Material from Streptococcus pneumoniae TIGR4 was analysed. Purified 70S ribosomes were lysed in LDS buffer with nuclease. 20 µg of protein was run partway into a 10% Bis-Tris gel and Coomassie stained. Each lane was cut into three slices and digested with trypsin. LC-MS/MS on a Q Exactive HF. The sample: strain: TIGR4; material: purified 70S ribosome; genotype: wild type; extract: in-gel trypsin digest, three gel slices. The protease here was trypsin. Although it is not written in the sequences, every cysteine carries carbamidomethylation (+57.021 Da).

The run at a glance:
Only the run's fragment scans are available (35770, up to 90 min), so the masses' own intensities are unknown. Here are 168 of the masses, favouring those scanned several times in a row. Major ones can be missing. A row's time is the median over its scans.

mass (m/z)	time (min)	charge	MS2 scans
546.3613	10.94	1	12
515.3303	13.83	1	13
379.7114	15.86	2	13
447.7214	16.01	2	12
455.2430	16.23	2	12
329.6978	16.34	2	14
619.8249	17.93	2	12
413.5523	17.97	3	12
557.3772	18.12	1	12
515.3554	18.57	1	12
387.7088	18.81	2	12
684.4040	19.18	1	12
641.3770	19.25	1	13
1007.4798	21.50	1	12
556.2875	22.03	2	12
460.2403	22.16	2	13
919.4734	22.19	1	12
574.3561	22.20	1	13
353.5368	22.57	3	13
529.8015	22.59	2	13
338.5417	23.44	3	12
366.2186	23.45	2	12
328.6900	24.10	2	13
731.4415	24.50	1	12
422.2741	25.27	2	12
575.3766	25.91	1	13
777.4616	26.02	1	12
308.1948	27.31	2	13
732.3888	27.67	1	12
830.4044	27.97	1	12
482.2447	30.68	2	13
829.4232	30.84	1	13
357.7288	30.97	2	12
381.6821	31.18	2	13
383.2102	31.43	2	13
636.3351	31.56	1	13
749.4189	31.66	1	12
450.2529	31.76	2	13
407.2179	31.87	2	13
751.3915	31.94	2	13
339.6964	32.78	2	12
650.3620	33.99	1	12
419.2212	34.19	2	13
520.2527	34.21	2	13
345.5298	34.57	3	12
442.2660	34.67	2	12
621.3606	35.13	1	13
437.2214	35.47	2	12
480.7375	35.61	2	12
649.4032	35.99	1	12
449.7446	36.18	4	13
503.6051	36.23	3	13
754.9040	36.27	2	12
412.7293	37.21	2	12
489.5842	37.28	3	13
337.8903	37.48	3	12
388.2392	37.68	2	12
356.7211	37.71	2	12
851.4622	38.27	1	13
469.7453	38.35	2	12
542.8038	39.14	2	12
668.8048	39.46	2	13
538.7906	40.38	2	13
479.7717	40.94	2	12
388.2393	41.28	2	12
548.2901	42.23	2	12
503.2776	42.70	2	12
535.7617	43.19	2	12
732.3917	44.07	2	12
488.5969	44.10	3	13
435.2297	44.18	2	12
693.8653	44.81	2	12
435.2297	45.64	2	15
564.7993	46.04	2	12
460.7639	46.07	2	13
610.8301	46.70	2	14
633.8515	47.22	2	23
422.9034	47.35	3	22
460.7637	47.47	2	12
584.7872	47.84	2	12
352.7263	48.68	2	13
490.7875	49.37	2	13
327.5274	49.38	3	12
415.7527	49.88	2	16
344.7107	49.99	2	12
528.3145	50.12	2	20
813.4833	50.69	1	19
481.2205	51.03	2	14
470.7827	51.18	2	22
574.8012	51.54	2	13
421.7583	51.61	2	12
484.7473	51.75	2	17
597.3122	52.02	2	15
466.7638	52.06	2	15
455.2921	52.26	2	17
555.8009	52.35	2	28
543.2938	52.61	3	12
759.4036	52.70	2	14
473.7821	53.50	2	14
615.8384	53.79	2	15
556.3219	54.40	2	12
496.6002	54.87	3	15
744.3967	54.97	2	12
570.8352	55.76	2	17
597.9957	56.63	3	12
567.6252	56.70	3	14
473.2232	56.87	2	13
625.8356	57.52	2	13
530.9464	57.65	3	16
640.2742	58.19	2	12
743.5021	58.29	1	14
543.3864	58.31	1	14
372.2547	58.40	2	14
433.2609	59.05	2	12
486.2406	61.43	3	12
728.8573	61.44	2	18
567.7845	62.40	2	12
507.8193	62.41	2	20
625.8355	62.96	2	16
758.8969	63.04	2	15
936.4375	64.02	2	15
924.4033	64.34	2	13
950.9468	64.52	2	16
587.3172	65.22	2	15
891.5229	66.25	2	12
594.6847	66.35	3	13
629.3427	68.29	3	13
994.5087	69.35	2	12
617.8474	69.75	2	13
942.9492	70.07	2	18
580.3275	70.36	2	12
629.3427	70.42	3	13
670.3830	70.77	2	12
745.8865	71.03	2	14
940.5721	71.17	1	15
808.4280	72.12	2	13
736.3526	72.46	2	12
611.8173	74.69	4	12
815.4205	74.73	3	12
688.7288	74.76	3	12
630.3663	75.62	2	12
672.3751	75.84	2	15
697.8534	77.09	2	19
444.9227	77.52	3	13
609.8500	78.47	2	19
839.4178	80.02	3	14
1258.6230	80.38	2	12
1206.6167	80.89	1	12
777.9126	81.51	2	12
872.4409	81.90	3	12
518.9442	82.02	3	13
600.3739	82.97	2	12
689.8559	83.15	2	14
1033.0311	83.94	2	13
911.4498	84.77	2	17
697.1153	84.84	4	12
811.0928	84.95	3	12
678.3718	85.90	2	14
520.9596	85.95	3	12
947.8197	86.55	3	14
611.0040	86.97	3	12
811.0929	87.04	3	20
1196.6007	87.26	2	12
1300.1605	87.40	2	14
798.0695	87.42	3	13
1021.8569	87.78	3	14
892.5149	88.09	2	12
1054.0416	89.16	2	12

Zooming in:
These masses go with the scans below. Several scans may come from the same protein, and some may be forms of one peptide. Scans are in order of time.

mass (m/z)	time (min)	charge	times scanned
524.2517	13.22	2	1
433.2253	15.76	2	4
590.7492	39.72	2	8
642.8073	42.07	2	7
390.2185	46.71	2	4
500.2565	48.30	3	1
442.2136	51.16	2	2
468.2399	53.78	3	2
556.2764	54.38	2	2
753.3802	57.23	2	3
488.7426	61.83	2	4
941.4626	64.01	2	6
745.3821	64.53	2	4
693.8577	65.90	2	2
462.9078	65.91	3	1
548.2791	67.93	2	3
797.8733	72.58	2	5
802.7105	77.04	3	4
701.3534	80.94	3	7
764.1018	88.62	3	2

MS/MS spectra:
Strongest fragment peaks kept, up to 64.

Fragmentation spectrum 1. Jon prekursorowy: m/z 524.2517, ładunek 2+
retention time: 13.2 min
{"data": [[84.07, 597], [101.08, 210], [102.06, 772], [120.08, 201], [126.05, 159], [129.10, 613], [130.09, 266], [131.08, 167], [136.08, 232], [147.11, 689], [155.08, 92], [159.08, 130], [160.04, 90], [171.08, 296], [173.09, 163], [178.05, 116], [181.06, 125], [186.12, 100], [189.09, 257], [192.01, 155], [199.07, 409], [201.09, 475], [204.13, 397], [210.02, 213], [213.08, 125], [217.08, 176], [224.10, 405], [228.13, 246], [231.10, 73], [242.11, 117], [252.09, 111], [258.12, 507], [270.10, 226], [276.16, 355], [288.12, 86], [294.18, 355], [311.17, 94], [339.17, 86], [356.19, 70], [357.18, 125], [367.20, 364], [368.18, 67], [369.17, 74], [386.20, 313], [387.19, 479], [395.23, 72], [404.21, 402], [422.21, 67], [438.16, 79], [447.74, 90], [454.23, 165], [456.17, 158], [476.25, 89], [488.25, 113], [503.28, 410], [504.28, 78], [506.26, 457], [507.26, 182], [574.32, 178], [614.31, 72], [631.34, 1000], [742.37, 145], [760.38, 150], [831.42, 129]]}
Best hit: ESAEGAVQEK (confidence 99%)
Source protein: Cell shape-determining protein (SP_1548, A0A0H2UR15)
Peak identities: 102.06 is a1, 129.10 is y1-18, 130.09 is y1-17, 131.08 is int. SA-28, 147.11 is y1, 159.08 is int. SA, 173.09 is int. AE-28, 189.09 is a2, 199.07 is b2-18, 201.09 is int. AE, 217.08 is b2, 228.13 is int. VQ, 276.16 is y2, 288.12 is b3, 356.19 is int. GAVQ, 357.18 is int. VQE, 386.20 is y3-18, 387.19 is y3-17, 404.21 is y3, 456.17 is b5-18, 503.28 is y4, 574.32 is y5, 614.31 is y6-17, 631.34 is y6, 742.37 is y7-18, 760.38 is y7, 831.42 is y8

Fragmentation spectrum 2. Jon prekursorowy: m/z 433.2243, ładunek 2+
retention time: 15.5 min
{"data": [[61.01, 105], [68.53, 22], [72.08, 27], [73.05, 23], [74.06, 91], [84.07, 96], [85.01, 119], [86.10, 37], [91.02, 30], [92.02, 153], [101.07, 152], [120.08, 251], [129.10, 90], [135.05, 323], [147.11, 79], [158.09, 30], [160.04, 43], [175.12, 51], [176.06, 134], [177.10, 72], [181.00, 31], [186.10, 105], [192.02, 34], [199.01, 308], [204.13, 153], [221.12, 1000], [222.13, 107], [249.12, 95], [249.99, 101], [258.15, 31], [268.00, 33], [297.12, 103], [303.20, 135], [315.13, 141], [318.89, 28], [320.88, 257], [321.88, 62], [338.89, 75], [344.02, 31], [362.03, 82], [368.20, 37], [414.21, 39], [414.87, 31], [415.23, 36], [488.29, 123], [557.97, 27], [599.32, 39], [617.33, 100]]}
Best hit: TFEGQVGK (confidence 99%)
Source protein: Cell shape-determining protein (SP_1548, A0A0H2UR15)
Peak identities: 72.08 is Imm-V, 74.06 is a1, 101.07 is Imm-Q, 120.08 is Imm-F, 129.10 is y1-18, 147.11 is y1, 204.13 is y2, 249.12 is b2, 297.12 is int. EGQ-18, 303.20 is y3, 315.13 is int. EGQ, 488.29 is y5, 599.32 is y6-18, 617.33 is y6

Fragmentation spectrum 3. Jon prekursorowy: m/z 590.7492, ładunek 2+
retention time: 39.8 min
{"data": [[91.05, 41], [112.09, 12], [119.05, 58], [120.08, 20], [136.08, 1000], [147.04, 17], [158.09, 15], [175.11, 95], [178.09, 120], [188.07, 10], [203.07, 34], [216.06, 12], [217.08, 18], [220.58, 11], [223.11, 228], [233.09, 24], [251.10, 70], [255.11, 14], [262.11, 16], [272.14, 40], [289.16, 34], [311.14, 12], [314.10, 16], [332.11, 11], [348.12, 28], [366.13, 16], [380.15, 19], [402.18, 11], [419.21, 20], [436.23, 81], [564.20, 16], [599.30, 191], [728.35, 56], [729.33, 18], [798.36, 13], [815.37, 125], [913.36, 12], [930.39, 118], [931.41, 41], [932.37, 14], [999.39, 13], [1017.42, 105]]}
Best hit: YSDSEYFNR (confidence 99%)
Source protein: Cell shape-determining protein (SP_1548, A0A0H2UR15)
Peak identities: 112.09 is Imm-R-17, 120.08 is Imm-F, 136.08 is Imm-Y, 158.09 is y1-17, 203.07 is int. SD, 217.08 is int. SE, 223.11 is a2, 233.09 is b2-18, 251.10 is b2, 272.14 is y2-17, 289.16 is y2, 311.14 is int. YF, 314.10 is int. DSE-18, 332.11 is int. DSE, 348.12 is b3-18, 366.13 is b3, 380.15 is int. SEY, 419.21 is y3-17, 436.23 is y3, 564.20 is b5-18, 599.30 is y4, 815.37 is y6, 913.36 is y7-17, 930.39 is y7, 1017.42 is y8

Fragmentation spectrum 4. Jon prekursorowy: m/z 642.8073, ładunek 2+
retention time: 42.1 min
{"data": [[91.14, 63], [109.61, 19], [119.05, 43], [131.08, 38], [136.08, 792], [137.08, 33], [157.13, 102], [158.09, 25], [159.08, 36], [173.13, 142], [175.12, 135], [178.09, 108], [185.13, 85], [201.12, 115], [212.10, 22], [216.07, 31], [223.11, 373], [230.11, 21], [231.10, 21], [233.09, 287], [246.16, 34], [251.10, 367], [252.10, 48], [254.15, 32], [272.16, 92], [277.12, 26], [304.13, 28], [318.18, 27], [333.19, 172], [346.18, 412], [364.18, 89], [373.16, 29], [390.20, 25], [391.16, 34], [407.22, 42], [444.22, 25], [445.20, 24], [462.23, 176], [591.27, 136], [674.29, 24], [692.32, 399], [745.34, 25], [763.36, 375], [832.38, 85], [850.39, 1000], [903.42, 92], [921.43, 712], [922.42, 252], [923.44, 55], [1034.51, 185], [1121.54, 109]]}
Best hit: YSLASATEESAR (confidence 99%)
Source protein: Cell shape-determining protein (SP_1548, A0A0H2UR15)
Peak identities: 131.08 is int. AS-28, 136.08 is Imm-Y, 137.08 is Imm-Y isotope, 157.13 is int. LA-28, 158.09 is y1-17, 159.08 is int. AS, 173.13 is int. SL-28, 175.12 is y1, 185.13 is int. LA, 201.12 is int. SL, 212.10 is int. ASA-18, 223.11 is a2, 230.11 is int. ASA, 231.10 is int. TE, 233.09 is b2-18, 246.16 is y2, 251.10 is b2, 254.15 is int. SLA-18, 272.16 is int. SLA, 333.19 is y3, 346.18 is b3-18, 364.18 is b3, 444.22 is y4-18, 445.20 is y4-17, 462.23 is y4, 591.27 is y5, 692.32 is y6, 745.34 is y7-18, 763.36 is y7, 832.38 is y8-18, 850.39 is y8, 903.42 is y9-18, 921.43 is y9, 1034.51 is y10, 1121.54 is y11

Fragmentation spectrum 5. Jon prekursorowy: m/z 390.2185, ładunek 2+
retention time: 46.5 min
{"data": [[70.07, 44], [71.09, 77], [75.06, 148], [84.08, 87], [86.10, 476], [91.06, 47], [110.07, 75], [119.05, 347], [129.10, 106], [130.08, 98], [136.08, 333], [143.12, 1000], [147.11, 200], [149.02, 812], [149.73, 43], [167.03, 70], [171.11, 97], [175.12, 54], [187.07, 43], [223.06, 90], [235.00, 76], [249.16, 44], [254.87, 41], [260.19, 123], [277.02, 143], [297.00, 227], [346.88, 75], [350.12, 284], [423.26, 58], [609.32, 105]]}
Best hit: GIGEYIK (confidence 50%) / GLGEYIK (confidence 10%)
Source protein: Cell shape-determining protein (SP_1548, A0A0H2UR15), if the peptide is right
Peak identities, assuming the first: 84.08 is Imm-K-17, 86.10 is Imm-L/I, 129.10 is y1-18, 130.08 is y1-17, 136.08 is Imm-Y, 143.12 is a2, 147.11 is y1, 171.11 is b2, 187.07 is int. GE, 260.19 is y2, 423.26 is y3, 609.32 is y5

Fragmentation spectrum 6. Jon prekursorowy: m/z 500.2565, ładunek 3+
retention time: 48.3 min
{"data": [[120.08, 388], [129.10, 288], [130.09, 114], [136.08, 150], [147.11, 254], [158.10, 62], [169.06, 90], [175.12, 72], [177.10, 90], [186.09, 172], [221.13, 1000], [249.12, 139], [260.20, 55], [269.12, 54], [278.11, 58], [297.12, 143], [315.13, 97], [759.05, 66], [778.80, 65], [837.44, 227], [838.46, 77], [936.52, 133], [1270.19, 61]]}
Relative to scan 2, this peptide measures about 633.31 Da heavier. Recurring here: scan 2's b2 and y1. Shifted by that mass: that scan's y2 to 837.44 (y7 here), y3 to 936.52 (y8 here).
Best hit: TFEGQVGKDNYLK (confidence 90%)
Source protein: Cell shape-determining protein (SP_1548, A0A0H2UR15)
Peak identities: 120.08 is Imm-F, 129.10 is y1-18, 130.09 is y1-17, 136.08 is Imm-Y, 147.11 is y1, 186.09 is int. GQ, 221.13 is a2, 249.12 is b2, 260.20 is y2, 297.12 is int. EGQ-18, 315.13 is int. EGQ, 837.44 is y7, 936.52 is y8

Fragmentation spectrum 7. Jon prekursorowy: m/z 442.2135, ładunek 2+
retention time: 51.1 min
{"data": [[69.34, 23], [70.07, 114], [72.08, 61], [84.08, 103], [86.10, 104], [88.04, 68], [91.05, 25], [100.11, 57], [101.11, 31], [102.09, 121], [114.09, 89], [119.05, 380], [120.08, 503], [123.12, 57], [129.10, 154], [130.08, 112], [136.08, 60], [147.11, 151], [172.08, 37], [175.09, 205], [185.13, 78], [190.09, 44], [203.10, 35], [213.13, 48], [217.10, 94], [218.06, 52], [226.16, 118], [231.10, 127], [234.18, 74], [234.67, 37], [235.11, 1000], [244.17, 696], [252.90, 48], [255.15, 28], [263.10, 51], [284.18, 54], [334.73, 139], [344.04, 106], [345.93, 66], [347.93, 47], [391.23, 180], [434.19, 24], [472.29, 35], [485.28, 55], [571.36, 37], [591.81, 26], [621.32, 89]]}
Best hit: DFTEFPK (confidence 90%)
Source protein: Cell shape-determining protein (SP_1548, A0A0H2UR15)
Peak identities: 70.07 is Imm-P, 84.08 is Imm-K-17, 88.04 is a1, 101.11 is Imm-K, 120.08 is Imm-F, 129.10 is y1-18, 147.11 is y1, 203.10 is int. TE-28, 226.16 is y2-18, 231.10 is int. TE, 235.11 is a2, 244.17 is y2, 263.10 is b2, 391.23 is y3, 621.32 is y5

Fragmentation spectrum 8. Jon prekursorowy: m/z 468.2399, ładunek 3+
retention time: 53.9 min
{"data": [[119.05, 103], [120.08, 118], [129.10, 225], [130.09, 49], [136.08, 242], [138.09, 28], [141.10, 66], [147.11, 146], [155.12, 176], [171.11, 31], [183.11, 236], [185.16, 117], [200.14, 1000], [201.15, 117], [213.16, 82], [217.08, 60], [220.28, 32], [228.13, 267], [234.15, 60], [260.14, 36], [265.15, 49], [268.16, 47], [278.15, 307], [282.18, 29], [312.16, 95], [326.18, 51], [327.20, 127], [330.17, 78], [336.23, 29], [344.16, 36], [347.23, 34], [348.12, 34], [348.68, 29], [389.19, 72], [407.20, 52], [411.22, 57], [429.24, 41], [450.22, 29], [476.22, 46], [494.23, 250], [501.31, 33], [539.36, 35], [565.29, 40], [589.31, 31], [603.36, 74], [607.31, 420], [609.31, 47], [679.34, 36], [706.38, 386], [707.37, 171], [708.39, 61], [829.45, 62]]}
Best hit: YKDGFLNAM[+15.9949]ISK (confidence 90%)
Source protein: Cell shape-determining protein (SP_1548, A0A0H2UR15)
Peak identities: 120.08 is Imm-F, 129.10 is y1-18, 130.09 is y1-17, 136.08 is Imm-Y, 147.11 is y1, 234.15 is y2, 347.23 is y3, 389.19 is b3-18, 407.20 is b3, 501.31 is y5-64, 565.29 is y5, 679.34 is y6

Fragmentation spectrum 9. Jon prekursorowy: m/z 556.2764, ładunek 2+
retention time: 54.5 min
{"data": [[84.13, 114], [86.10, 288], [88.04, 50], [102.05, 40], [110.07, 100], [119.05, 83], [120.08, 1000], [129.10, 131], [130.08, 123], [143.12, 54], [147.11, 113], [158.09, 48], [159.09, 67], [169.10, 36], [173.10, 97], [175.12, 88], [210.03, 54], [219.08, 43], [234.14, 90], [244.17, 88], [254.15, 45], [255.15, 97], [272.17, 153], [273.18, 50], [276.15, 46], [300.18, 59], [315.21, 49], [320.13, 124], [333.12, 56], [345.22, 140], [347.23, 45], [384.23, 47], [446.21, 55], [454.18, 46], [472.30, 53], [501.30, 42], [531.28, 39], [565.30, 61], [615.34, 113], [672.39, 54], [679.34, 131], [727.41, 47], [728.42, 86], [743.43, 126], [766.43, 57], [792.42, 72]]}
Against scan 8, the neutral mass is about 291.16 Da lighter. Recurring here: that scan's y1, y2, y3, y5 and y6.
Best hit: DGFLNAM[+15.9949]ISK (confidence 99%)
Source protein: Cell shape-determining protein (SP_1548, A0A0H2UR15)
Peak identities: 86.10 is Imm-L/I, 88.04 is a1, 120.08 is Imm-F, 129.10 is y1-18, 147.11 is y1, 219.08 is int. AM[+15.9949], 234.14 is y2, 320.13 is b3, 347.23 is y3, 446.21 is int. LNAM[+15.9949], 501.30 is y5-64, 565.30 is y5, 615.34 is y6-64, 679.34 is y6, 728.42 is y7-64, 792.42 is y7

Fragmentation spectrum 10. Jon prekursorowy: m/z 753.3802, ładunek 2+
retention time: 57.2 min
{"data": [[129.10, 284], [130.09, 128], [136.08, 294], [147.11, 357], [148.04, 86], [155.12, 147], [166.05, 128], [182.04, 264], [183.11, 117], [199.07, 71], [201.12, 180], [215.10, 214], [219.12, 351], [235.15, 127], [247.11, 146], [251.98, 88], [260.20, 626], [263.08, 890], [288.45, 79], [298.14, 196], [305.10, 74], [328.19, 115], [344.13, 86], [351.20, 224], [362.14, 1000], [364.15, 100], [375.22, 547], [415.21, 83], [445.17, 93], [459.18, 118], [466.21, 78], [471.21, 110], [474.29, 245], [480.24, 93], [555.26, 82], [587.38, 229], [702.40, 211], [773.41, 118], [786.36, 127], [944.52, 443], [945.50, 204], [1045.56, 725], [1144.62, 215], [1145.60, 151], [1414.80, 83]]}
Best hit: VDM[+15.9949]VTGNADLVDLK (confidence 99%)
Source protein: Cell shape-determining protein (SP_1548, A0A0H2UR15)
Peak identities: 129.10 is y1-18, 130.09 is y1-17, 147.11 is y1, 183.11 is int. VT-18, 201.12 is int. VT, 215.10 is b2, 219.12 is int. M[+15.9949]V-28, 247.11 is int. M[+15.9949]V, 260.20 is y2, 344.13 is b3-18, 362.14 is b3, 375.22 is y3, 474.29 is y4, 587.38 is y5, 702.40 is y6, 944.52 is y9, 1045.56 is y10, 1144.62 is y11

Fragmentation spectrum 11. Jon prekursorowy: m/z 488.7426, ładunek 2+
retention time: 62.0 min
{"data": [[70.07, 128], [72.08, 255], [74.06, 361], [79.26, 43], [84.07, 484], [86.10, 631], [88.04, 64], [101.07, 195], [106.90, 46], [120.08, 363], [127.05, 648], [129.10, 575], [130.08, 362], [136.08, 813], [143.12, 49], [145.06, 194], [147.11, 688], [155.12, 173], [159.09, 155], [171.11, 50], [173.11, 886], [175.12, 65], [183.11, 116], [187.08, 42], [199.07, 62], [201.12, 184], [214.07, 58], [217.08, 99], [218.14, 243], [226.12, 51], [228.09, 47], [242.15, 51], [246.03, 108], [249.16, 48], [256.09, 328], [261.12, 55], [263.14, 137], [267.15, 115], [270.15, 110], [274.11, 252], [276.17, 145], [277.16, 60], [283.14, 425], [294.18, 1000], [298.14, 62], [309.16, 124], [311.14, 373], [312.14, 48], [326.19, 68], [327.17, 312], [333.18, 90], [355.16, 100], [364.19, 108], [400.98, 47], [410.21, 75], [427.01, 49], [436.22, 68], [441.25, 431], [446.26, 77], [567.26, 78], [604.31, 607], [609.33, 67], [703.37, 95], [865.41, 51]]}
Best hit: GDTVYFFK (confidence 98%)
Source protein: Cell shape-determining protein (SP_1548, A0A0H2UR15)
Peak identities: 72.08 is Imm-V, 74.06 is Imm-T, 88.04 is Imm-D, 120.08 is Imm-F, 129.10 is y1-18, 136.08 is Imm-Y, 145.06 is a2, 147.11 is y1, 256.09 is b3-18, 274.11 is b3, 276.17 is y2-18, 294.18 is y2, 355.16 is b4-18, 364.19 is int. TVY, 410.21 is int. VYF, 441.25 is y3, 604.31 is y4, 703.37 is y5

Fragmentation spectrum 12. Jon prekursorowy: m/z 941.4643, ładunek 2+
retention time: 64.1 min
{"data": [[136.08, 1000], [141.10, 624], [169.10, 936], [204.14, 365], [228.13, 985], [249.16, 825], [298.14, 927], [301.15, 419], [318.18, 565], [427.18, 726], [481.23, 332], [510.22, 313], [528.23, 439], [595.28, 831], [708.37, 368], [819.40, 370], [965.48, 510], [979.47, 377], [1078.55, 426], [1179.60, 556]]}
Best hit: IYPAEETIEQINYNGK (confidence 90%)
Source protein: Cell shape-determining protein (SP_1548, A0A0H2UR15)
Peak identities: 136.08 is Imm-Y, 141.10 is int. PA-28, 169.10 is int. PA, 204.14 is y2, 228.13 is int. IN, 249.16 is a2, 298.14 is int. PAE, 301.15 is y3-17, 318.18 is y3, 427.18 is int. PAEE, 528.23 is int. PAEET, 595.28 is y5, 708.37 is y6, 819.40 is y7-17, 965.48 is y8, 1078.55 is y9, 1179.60 is y10

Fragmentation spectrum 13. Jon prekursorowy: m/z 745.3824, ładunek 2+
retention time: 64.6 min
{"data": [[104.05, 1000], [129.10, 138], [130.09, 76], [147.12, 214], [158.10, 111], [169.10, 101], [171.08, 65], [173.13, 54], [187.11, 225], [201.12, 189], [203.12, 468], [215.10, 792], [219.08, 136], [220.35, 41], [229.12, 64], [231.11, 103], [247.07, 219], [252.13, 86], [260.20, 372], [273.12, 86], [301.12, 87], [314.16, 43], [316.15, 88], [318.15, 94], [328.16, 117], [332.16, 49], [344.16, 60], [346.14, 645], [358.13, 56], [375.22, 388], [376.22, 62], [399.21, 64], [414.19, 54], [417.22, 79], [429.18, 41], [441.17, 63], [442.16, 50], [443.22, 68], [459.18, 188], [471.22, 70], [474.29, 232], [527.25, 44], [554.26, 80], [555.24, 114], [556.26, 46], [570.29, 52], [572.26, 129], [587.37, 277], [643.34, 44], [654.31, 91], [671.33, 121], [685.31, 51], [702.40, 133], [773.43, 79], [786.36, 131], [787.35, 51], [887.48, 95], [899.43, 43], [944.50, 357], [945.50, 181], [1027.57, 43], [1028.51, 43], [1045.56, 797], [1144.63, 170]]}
Relative to scan 10, the neutral mass is about 16.00 Da lighter. Shared peaks include scan 10's y2, y3, y4, y5, y6, y9, y10 and y11. Moved by the same mass: scan 10's b3 to 346.14.
Best hit: VDMVTGNADLVDLK (confidence 99%)
Source protein: Cell shape-determining protein (SP_1548, A0A0H2UR15)
Peak identities: 104.05 is Imm-M, 129.10 is y1-18, 130.09 is y1-17, 173.13 is int. VT-28, 187.11 is a2, 201.12 is int. VT, 203.12 is int. MV-28, 215.10 is b2, 219.08 is int. DM-28, 229.12 is int. DL, 231.11 is int. MV, 247.07 is int. DM, 260.20 is y2, 273.12 is int. TGN, 318.15 is a3, 344.16 is int. TGNA, 346.14 is b3, 375.22 is y3, 474.29 is y4, 587.37 is y5, 702.40 is y6, 773.43 is y7, 887.48 is y8, 944.50 is y9, 1028.51 is y10-17, 1045.56 is y10, 1144.63 is y11

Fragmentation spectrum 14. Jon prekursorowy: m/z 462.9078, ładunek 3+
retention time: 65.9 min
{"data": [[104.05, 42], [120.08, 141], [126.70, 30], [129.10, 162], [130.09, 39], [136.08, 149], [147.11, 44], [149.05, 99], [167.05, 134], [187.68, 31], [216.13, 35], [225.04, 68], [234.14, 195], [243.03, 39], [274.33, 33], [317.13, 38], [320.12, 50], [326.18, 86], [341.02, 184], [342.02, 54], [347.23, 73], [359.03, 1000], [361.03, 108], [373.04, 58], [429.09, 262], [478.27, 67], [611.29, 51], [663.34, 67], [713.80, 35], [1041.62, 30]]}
Relative to scan 8, this peptide measures about 16.00 Da lighter. The peaks in common include that scan's y1, y2 and y3. Shifted by that mass: that scan's y6 to 663.34.
Best hit: YKDGFLNAMISK (confidence 99%)
Source protein: Cell shape-determining protein (SP_1548, A0A0H2UR15)
Peak identities: 104.05 is Imm-M, 120.08 is Imm-F, 129.10 is y1-18, 130.09 is y1-17, 136.08 is Imm-Y, 147.11 is y1, 216.13 is y2-18, 234.14 is y2, 317.13 is int. NAM, 320.12 is int. DGF, 347.23 is y3, 478.27 is y4, 611.29 is b5, 663.34 is y6

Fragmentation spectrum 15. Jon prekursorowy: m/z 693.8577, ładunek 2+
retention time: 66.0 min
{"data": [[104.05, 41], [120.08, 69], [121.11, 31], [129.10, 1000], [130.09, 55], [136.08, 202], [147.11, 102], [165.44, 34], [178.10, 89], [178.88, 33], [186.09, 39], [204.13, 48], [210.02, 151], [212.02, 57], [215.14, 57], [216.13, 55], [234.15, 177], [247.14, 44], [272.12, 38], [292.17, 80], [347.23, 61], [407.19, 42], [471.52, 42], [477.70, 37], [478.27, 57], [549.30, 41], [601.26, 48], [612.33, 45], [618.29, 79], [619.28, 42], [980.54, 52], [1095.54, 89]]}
Same neutral mass as scan 14, in a different charge state and at about the same time. Shared peaks include that scan's y1, y2, y3 and y4.
Best hit: YKDGFLNAMISK (confidence 99%)
Source protein: Cell shape-determining protein (SP_1548, A0A0H2UR15)
Peak identities: 104.05 is Imm-M, 120.08 is Imm-F, 129.10 is y1-18, 130.09 is y1-17, 136.08 is Imm-Y, 147.11 is y1, 216.13 is y2-18, 234.15 is y2, 292.17 is b2, 347.23 is y3, 407.19 is b3, 478.27 is y4, 549.30 is y5, 612.33 is y11^2, 980.54 is y9, 1095.54 is y10

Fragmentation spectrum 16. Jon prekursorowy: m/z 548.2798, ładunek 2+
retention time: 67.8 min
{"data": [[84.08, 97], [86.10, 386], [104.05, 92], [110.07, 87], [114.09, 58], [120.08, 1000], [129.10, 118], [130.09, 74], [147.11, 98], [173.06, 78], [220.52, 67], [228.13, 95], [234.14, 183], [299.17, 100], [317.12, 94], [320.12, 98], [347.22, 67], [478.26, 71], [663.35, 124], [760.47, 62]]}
Against scan 9, this peptide measures about 15.99 Da lighter. The peaks in common include that scan's b3, y1 and y2. Shifted by that mass: that scan's y6 to 663.35.
Best hit: DGFLNAMISK (confidence 99%)
Source protein: Cell shape-determining protein (SP_1548, A0A0H2UR15)
Peak identities: 84.08 is Imm-K-17, 86.10 is Imm-L/I, 104.05 is Imm-M, 120.08 is Imm-F, 129.10 is y1-18, 130.09 is y1-17, 147.11 is y1, 173.06 is b2, 228.13 is int. LN, 234.14 is y2, 299.17 is int. LNA, 320.12 is b3, 478.26 is y4, 663.35 is y6

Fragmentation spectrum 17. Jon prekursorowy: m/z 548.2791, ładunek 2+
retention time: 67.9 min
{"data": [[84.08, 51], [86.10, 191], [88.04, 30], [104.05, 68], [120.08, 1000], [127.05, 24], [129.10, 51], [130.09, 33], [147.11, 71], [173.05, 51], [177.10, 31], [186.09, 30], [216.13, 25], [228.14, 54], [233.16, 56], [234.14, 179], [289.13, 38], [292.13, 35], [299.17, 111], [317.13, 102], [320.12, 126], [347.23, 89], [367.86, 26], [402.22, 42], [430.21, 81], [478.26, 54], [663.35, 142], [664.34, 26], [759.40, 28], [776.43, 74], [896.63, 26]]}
The same precursor as scan 16 and at about the same time. The peaks in common include scan 16's b2, b3, y1, y2, y4 and y6.
Best hit: DGFLNAMISK (confidence 99%)
Source protein: Cell shape-determining protein (SP_1548, A0A0H2UR15)
Peak identities: 84.08 is Imm-K-17, 86.10 is Imm-L/I, 88.04 is a1, 104.05 is Imm-M, 120.08 is Imm-F, 129.10 is y1-18, 130.09 is y1-17, 147.11 is y1, 173.05 is b2, 186.09 is int. NA, 216.13 is y2-18, 234.14 is y2, 292.13 is a3, 299.17 is int. LNA, 317.13 is int. NAM, 320.12 is b3, 347.23 is y3, 430.21 is int. LNAM, 478.26 is y4, 663.35 is y6, 759.40 is y7-17, 776.43 is y7

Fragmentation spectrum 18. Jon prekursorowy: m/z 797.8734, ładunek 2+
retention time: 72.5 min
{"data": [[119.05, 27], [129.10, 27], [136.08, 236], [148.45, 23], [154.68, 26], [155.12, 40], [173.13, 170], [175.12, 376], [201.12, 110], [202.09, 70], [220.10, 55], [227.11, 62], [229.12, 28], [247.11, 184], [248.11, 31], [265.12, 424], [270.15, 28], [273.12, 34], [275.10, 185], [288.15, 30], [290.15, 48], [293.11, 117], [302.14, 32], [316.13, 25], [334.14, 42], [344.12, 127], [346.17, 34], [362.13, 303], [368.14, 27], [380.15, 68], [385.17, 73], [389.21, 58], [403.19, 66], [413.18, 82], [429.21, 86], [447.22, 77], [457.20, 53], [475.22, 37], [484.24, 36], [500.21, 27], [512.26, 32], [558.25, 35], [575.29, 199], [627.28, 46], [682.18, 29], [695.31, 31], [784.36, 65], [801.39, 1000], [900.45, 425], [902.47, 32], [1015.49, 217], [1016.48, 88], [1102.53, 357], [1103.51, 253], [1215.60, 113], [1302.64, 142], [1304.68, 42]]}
Best hit: EYSLSDVPEWVDR (confidence 99%)
Source protein: Cell shape-determining protein (SP_1548, A0A0H2UR15)
Peak identities: 136.08 is Imm-Y, 173.13 is int. SL-28, 175.12 is y1, 201.12 is int. SL, 265.12 is a2, 273.12 is y2-17, 275.10 is b2-18, 290.15 is y2, 293.11 is b2, 302.14 is int. SDV, 362.13 is b3-18, 380.15 is b3, 389.21 is y3, 413.18 is int. PEW, 475.22 is b4-18, 575.29 is y4, 784.36 is y6-17, 801.39 is y6, 900.45 is y7, 1015.49 is y8, 1102.53 is y9, 1215.60 is y10, 1302.64 is y11

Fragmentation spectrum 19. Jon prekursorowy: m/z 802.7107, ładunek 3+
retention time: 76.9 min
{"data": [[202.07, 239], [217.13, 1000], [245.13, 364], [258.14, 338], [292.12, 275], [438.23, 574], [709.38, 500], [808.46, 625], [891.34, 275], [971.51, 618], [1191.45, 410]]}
Best hit: TPSFEVDDEGNPFYVATVYQK (confidence 60%)
Source protein: Cell shape-determining protein (SP_1548, A0A0H2UR15), if the peptide is right
Peak identities: 217.13 is int. PF-28, 245.13 is int. PF, 258.14 is a3, 438.23 is y3, 709.38 is y6, 808.46 is y7, 971.51 is y8

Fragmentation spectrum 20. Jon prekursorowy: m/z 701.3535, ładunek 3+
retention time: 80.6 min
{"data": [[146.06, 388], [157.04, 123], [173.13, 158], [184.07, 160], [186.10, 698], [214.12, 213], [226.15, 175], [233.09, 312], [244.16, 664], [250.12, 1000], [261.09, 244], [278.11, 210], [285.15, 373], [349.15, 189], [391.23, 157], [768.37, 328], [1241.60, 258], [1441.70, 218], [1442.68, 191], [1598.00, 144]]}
Best hit: NYANVVTVTEKDFTEFPK (confidence 90%)
Source protein: Cell shape-determining protein (SP_1548, A0A0H2UR15)
Peak identities: 214.12 is int. NV, 226.15 is y2-18, 244.16 is y2, 250.12 is a2, 261.09 is b2-17, 278.11 is b2, 285.15 is int. ANV, 349.15 is b3, 391.23 is y3, 768.37 is y6, 1241.60 is y10, 1441.70 is y12

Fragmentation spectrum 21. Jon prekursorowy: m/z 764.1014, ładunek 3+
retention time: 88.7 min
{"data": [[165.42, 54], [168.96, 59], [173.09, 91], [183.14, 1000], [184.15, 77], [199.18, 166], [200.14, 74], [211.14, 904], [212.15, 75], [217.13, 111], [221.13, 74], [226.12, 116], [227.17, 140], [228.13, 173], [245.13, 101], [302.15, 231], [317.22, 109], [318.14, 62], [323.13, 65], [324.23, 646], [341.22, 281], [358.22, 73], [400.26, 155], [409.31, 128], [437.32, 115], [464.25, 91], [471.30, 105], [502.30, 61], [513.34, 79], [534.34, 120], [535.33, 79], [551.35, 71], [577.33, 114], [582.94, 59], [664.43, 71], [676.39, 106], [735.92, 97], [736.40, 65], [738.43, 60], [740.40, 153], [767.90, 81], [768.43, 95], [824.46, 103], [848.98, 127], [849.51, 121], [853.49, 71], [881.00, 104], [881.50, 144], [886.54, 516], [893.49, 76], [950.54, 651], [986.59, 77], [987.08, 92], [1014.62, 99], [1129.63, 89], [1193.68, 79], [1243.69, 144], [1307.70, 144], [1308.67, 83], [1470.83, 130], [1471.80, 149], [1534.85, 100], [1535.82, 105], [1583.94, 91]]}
Best hit: ATFPILINLNDKPLYIM[+15.9949]GLK (confidence 99%)
Source protein: Cell shape-determining protein (SP_1548, A0A0H2UR15)
Peak identities: 173.09 is b2, 302.15 is b3-18, 317.22 is y3, 324.23 is int. PIL, 341.22 is int. LIN, 464.25 is y4, 471.30 is int. FPIL, 502.30 is int. KPLY, 513.34 is y5-64, 551.35 is int. PILIN, 577.33 is y5, 740.40 is y6, 824.46 is y14^2, 848.98 is b15-17^2, 853.49 is y7, 881.00 is y15^2, 881.50 is y15^2 isotope, 886.54 is y8-64, 950.54 is y8, 1193.68 is y10, 1243.69 is y11-64, 1307.70 is y11, 1470.83 is y13-64, 1534.85 is y13

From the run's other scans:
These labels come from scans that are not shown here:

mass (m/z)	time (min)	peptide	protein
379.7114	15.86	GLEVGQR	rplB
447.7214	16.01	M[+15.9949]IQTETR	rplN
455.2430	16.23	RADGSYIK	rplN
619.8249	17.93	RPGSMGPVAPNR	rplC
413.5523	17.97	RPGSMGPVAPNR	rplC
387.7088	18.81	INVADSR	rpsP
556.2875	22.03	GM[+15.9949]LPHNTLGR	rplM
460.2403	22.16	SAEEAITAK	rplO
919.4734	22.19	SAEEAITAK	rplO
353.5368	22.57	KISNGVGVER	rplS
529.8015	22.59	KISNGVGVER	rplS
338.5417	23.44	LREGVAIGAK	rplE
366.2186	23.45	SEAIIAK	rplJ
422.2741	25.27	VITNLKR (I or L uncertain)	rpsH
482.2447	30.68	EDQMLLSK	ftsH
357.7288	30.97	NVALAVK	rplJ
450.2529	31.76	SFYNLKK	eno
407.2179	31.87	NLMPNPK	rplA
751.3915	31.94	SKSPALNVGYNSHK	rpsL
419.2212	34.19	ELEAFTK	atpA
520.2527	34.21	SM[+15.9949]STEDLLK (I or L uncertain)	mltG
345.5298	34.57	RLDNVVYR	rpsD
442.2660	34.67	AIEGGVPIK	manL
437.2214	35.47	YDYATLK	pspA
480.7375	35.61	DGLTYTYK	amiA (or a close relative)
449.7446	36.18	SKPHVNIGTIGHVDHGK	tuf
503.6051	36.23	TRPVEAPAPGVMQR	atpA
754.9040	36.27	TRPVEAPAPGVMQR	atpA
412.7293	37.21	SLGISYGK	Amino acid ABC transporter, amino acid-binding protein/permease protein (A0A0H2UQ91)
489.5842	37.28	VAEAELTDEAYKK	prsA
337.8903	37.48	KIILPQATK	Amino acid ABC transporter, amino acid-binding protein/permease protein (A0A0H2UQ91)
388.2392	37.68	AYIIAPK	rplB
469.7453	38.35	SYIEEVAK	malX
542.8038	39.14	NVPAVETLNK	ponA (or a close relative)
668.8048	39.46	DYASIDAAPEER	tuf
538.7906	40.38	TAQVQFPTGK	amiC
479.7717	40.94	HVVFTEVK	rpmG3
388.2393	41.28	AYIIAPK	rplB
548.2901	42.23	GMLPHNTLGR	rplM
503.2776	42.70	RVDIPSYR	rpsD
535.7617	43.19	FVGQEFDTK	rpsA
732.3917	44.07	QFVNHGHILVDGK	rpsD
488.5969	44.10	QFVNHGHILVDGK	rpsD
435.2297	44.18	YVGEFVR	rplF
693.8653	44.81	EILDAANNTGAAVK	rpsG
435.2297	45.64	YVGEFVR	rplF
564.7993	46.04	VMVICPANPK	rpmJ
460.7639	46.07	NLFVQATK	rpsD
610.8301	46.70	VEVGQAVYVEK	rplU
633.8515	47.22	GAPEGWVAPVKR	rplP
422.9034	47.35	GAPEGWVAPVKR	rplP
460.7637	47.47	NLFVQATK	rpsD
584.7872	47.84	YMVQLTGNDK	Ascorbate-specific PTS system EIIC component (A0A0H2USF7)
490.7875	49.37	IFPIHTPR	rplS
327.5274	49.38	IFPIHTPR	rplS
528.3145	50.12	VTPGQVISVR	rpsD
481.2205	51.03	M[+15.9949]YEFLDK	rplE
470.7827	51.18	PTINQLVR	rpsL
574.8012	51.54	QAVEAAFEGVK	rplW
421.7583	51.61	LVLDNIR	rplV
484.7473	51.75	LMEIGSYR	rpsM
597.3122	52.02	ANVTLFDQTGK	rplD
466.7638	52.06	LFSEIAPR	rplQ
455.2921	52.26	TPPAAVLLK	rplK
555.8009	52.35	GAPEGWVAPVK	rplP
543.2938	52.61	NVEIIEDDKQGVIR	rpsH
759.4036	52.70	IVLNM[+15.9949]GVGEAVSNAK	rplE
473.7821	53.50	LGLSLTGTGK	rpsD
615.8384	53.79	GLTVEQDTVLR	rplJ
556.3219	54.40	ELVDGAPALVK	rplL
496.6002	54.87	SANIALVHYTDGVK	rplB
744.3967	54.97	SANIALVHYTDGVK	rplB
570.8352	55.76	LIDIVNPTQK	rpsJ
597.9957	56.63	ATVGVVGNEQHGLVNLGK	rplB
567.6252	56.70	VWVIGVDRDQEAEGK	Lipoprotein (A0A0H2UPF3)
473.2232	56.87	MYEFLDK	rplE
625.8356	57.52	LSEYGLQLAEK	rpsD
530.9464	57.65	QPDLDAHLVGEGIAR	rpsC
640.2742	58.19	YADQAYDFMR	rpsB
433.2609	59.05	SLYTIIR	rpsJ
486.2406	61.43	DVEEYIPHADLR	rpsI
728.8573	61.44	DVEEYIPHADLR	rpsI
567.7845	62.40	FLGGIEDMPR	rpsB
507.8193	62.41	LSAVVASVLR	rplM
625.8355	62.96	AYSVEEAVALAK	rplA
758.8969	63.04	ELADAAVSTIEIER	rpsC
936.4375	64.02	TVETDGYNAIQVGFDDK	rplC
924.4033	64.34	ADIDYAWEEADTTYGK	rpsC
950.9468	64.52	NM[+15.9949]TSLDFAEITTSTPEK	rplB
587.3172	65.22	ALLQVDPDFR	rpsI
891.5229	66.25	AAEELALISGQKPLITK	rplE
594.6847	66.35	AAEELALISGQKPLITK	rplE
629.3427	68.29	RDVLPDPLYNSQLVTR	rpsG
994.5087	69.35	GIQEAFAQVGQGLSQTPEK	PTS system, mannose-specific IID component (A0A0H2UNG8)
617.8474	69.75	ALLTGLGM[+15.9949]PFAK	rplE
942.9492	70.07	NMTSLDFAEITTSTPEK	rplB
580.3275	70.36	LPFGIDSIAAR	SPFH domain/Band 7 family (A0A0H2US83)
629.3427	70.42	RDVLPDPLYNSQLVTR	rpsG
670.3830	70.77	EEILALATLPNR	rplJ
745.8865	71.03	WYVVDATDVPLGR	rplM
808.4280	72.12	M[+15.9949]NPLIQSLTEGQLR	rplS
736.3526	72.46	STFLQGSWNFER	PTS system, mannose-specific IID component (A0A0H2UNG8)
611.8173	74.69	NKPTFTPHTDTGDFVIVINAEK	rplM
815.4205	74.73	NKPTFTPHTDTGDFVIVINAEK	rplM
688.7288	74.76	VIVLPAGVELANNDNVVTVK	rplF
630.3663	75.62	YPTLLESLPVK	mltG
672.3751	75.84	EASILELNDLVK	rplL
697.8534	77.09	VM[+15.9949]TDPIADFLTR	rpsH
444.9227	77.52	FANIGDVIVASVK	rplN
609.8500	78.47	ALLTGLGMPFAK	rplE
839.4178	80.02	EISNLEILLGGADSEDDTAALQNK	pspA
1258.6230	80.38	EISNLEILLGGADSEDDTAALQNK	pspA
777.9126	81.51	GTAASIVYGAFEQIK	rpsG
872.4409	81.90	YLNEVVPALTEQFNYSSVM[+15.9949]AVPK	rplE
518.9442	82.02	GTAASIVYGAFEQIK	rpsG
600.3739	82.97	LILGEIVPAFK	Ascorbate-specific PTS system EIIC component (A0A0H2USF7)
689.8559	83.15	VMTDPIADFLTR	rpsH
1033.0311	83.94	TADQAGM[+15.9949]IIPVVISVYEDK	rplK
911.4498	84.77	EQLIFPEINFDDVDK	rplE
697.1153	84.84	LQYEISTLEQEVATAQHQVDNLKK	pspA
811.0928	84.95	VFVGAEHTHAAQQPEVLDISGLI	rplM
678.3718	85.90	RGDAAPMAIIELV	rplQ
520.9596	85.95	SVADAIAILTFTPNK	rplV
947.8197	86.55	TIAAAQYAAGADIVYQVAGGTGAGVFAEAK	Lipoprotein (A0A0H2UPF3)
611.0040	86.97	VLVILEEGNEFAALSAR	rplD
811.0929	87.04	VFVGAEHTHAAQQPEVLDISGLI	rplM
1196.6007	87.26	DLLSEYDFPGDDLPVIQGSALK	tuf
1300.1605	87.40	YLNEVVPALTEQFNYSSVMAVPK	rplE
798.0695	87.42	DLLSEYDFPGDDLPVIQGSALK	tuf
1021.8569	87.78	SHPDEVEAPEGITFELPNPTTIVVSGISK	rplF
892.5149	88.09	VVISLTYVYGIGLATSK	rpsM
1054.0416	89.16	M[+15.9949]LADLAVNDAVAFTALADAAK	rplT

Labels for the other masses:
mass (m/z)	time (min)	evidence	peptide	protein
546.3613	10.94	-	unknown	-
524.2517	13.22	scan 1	ESAEGAVQEK	Cell shape-determining protein (A0A0H2UR15)
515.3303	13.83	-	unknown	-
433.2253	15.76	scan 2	TFEGQVGK	Cell shape-determining protein (A0A0H2UR15)
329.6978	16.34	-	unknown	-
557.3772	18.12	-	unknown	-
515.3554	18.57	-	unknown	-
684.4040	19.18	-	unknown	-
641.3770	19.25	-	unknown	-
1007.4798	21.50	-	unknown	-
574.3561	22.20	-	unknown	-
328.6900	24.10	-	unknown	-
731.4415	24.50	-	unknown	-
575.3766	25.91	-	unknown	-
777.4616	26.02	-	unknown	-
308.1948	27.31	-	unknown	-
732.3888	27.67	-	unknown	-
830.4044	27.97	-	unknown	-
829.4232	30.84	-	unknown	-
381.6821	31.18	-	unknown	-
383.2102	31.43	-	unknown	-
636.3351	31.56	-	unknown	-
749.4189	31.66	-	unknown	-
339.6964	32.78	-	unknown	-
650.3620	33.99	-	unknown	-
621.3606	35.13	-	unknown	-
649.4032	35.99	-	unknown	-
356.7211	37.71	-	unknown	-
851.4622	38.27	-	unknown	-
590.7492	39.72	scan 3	YSDSEYFNR	Cell shape-determining protein (A0A0H2UR15)
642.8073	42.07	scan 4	YSLASATEESAR	Cell shape-determining protein (A0A0H2UR15)
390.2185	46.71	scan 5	GIGEYIK (only a guess)	Cell shape-determining protein (A0A0H2UR15), if the peptide is right
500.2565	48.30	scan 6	TFEGQVGKDNYLK	Cell shape-determining protein (A0A0H2UR15)
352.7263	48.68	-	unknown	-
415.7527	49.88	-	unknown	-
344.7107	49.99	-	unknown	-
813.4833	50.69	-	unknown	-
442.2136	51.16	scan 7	DFTEFPK	Cell shape-determining protein (A0A0H2UR15)
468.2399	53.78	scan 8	YKDGFLNAM[+15.9949]ISK	Cell shape-determining protein (A0A0H2UR15)
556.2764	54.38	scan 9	DGFLNAM[+15.9949]ISK	Cell shape-determining protein (A0A0H2UR15)
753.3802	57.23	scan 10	VDM[+15.9949]VTGNADLVDLK	Cell shape-determining protein (A0A0H2UR15)
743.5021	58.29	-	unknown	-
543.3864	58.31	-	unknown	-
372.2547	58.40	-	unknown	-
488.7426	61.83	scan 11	GDTVYFFK	Cell shape-determining protein (A0A0H2UR15)
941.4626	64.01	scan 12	IYPAEETIEQINYNGK	Cell shape-determining protein (A0A0H2UR15)
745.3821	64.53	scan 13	VDMVTGNADLVDLK	Cell shape-determining protein (A0A0H2UR15)
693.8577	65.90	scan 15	YKDGFLNAMISK	Cell shape-determining protein (A0A0H2UR15)
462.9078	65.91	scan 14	YKDGFLNAMISK	Cell shape-determining protein (A0A0H2UR15)
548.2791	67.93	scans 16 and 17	DGFLNAMISK	Cell shape-determining protein (A0A0H2UR15)
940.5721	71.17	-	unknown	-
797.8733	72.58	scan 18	EYSLSDVPEWVDR	Cell shape-determining protein (A0A0H2UR15)
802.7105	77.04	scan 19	TPSFEVDDEGNPFYVATVYQK (uncertain)	Cell shape-determining protein (A0A0H2UR15), if the peptide is right
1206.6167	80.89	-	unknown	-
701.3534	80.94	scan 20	NYANVVTVTEKDFTEFPK	Cell shape-determining protein (A0A0H2UR15)
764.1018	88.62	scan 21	ATFPILINLNDKPLYIM[+15.9949]GLK	Cell shape-determining protein (A0A0H2UR15)

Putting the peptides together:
- Scans 1, 2, 3, 4, 6, 7, 8, 9, 10, 11, 12, 13, 14, 15, 16, 17, 18, 20 and 21: 14 peptides of Cell shape-determining protein (SP_1548, A0A0H2UR15). These scans cover residues 107-124, 199-212, 217-225, 286-326, 376-397, 401-420, 483-490 and 514-526 of its 531 residues. Scans 5 and 19 may belong here too.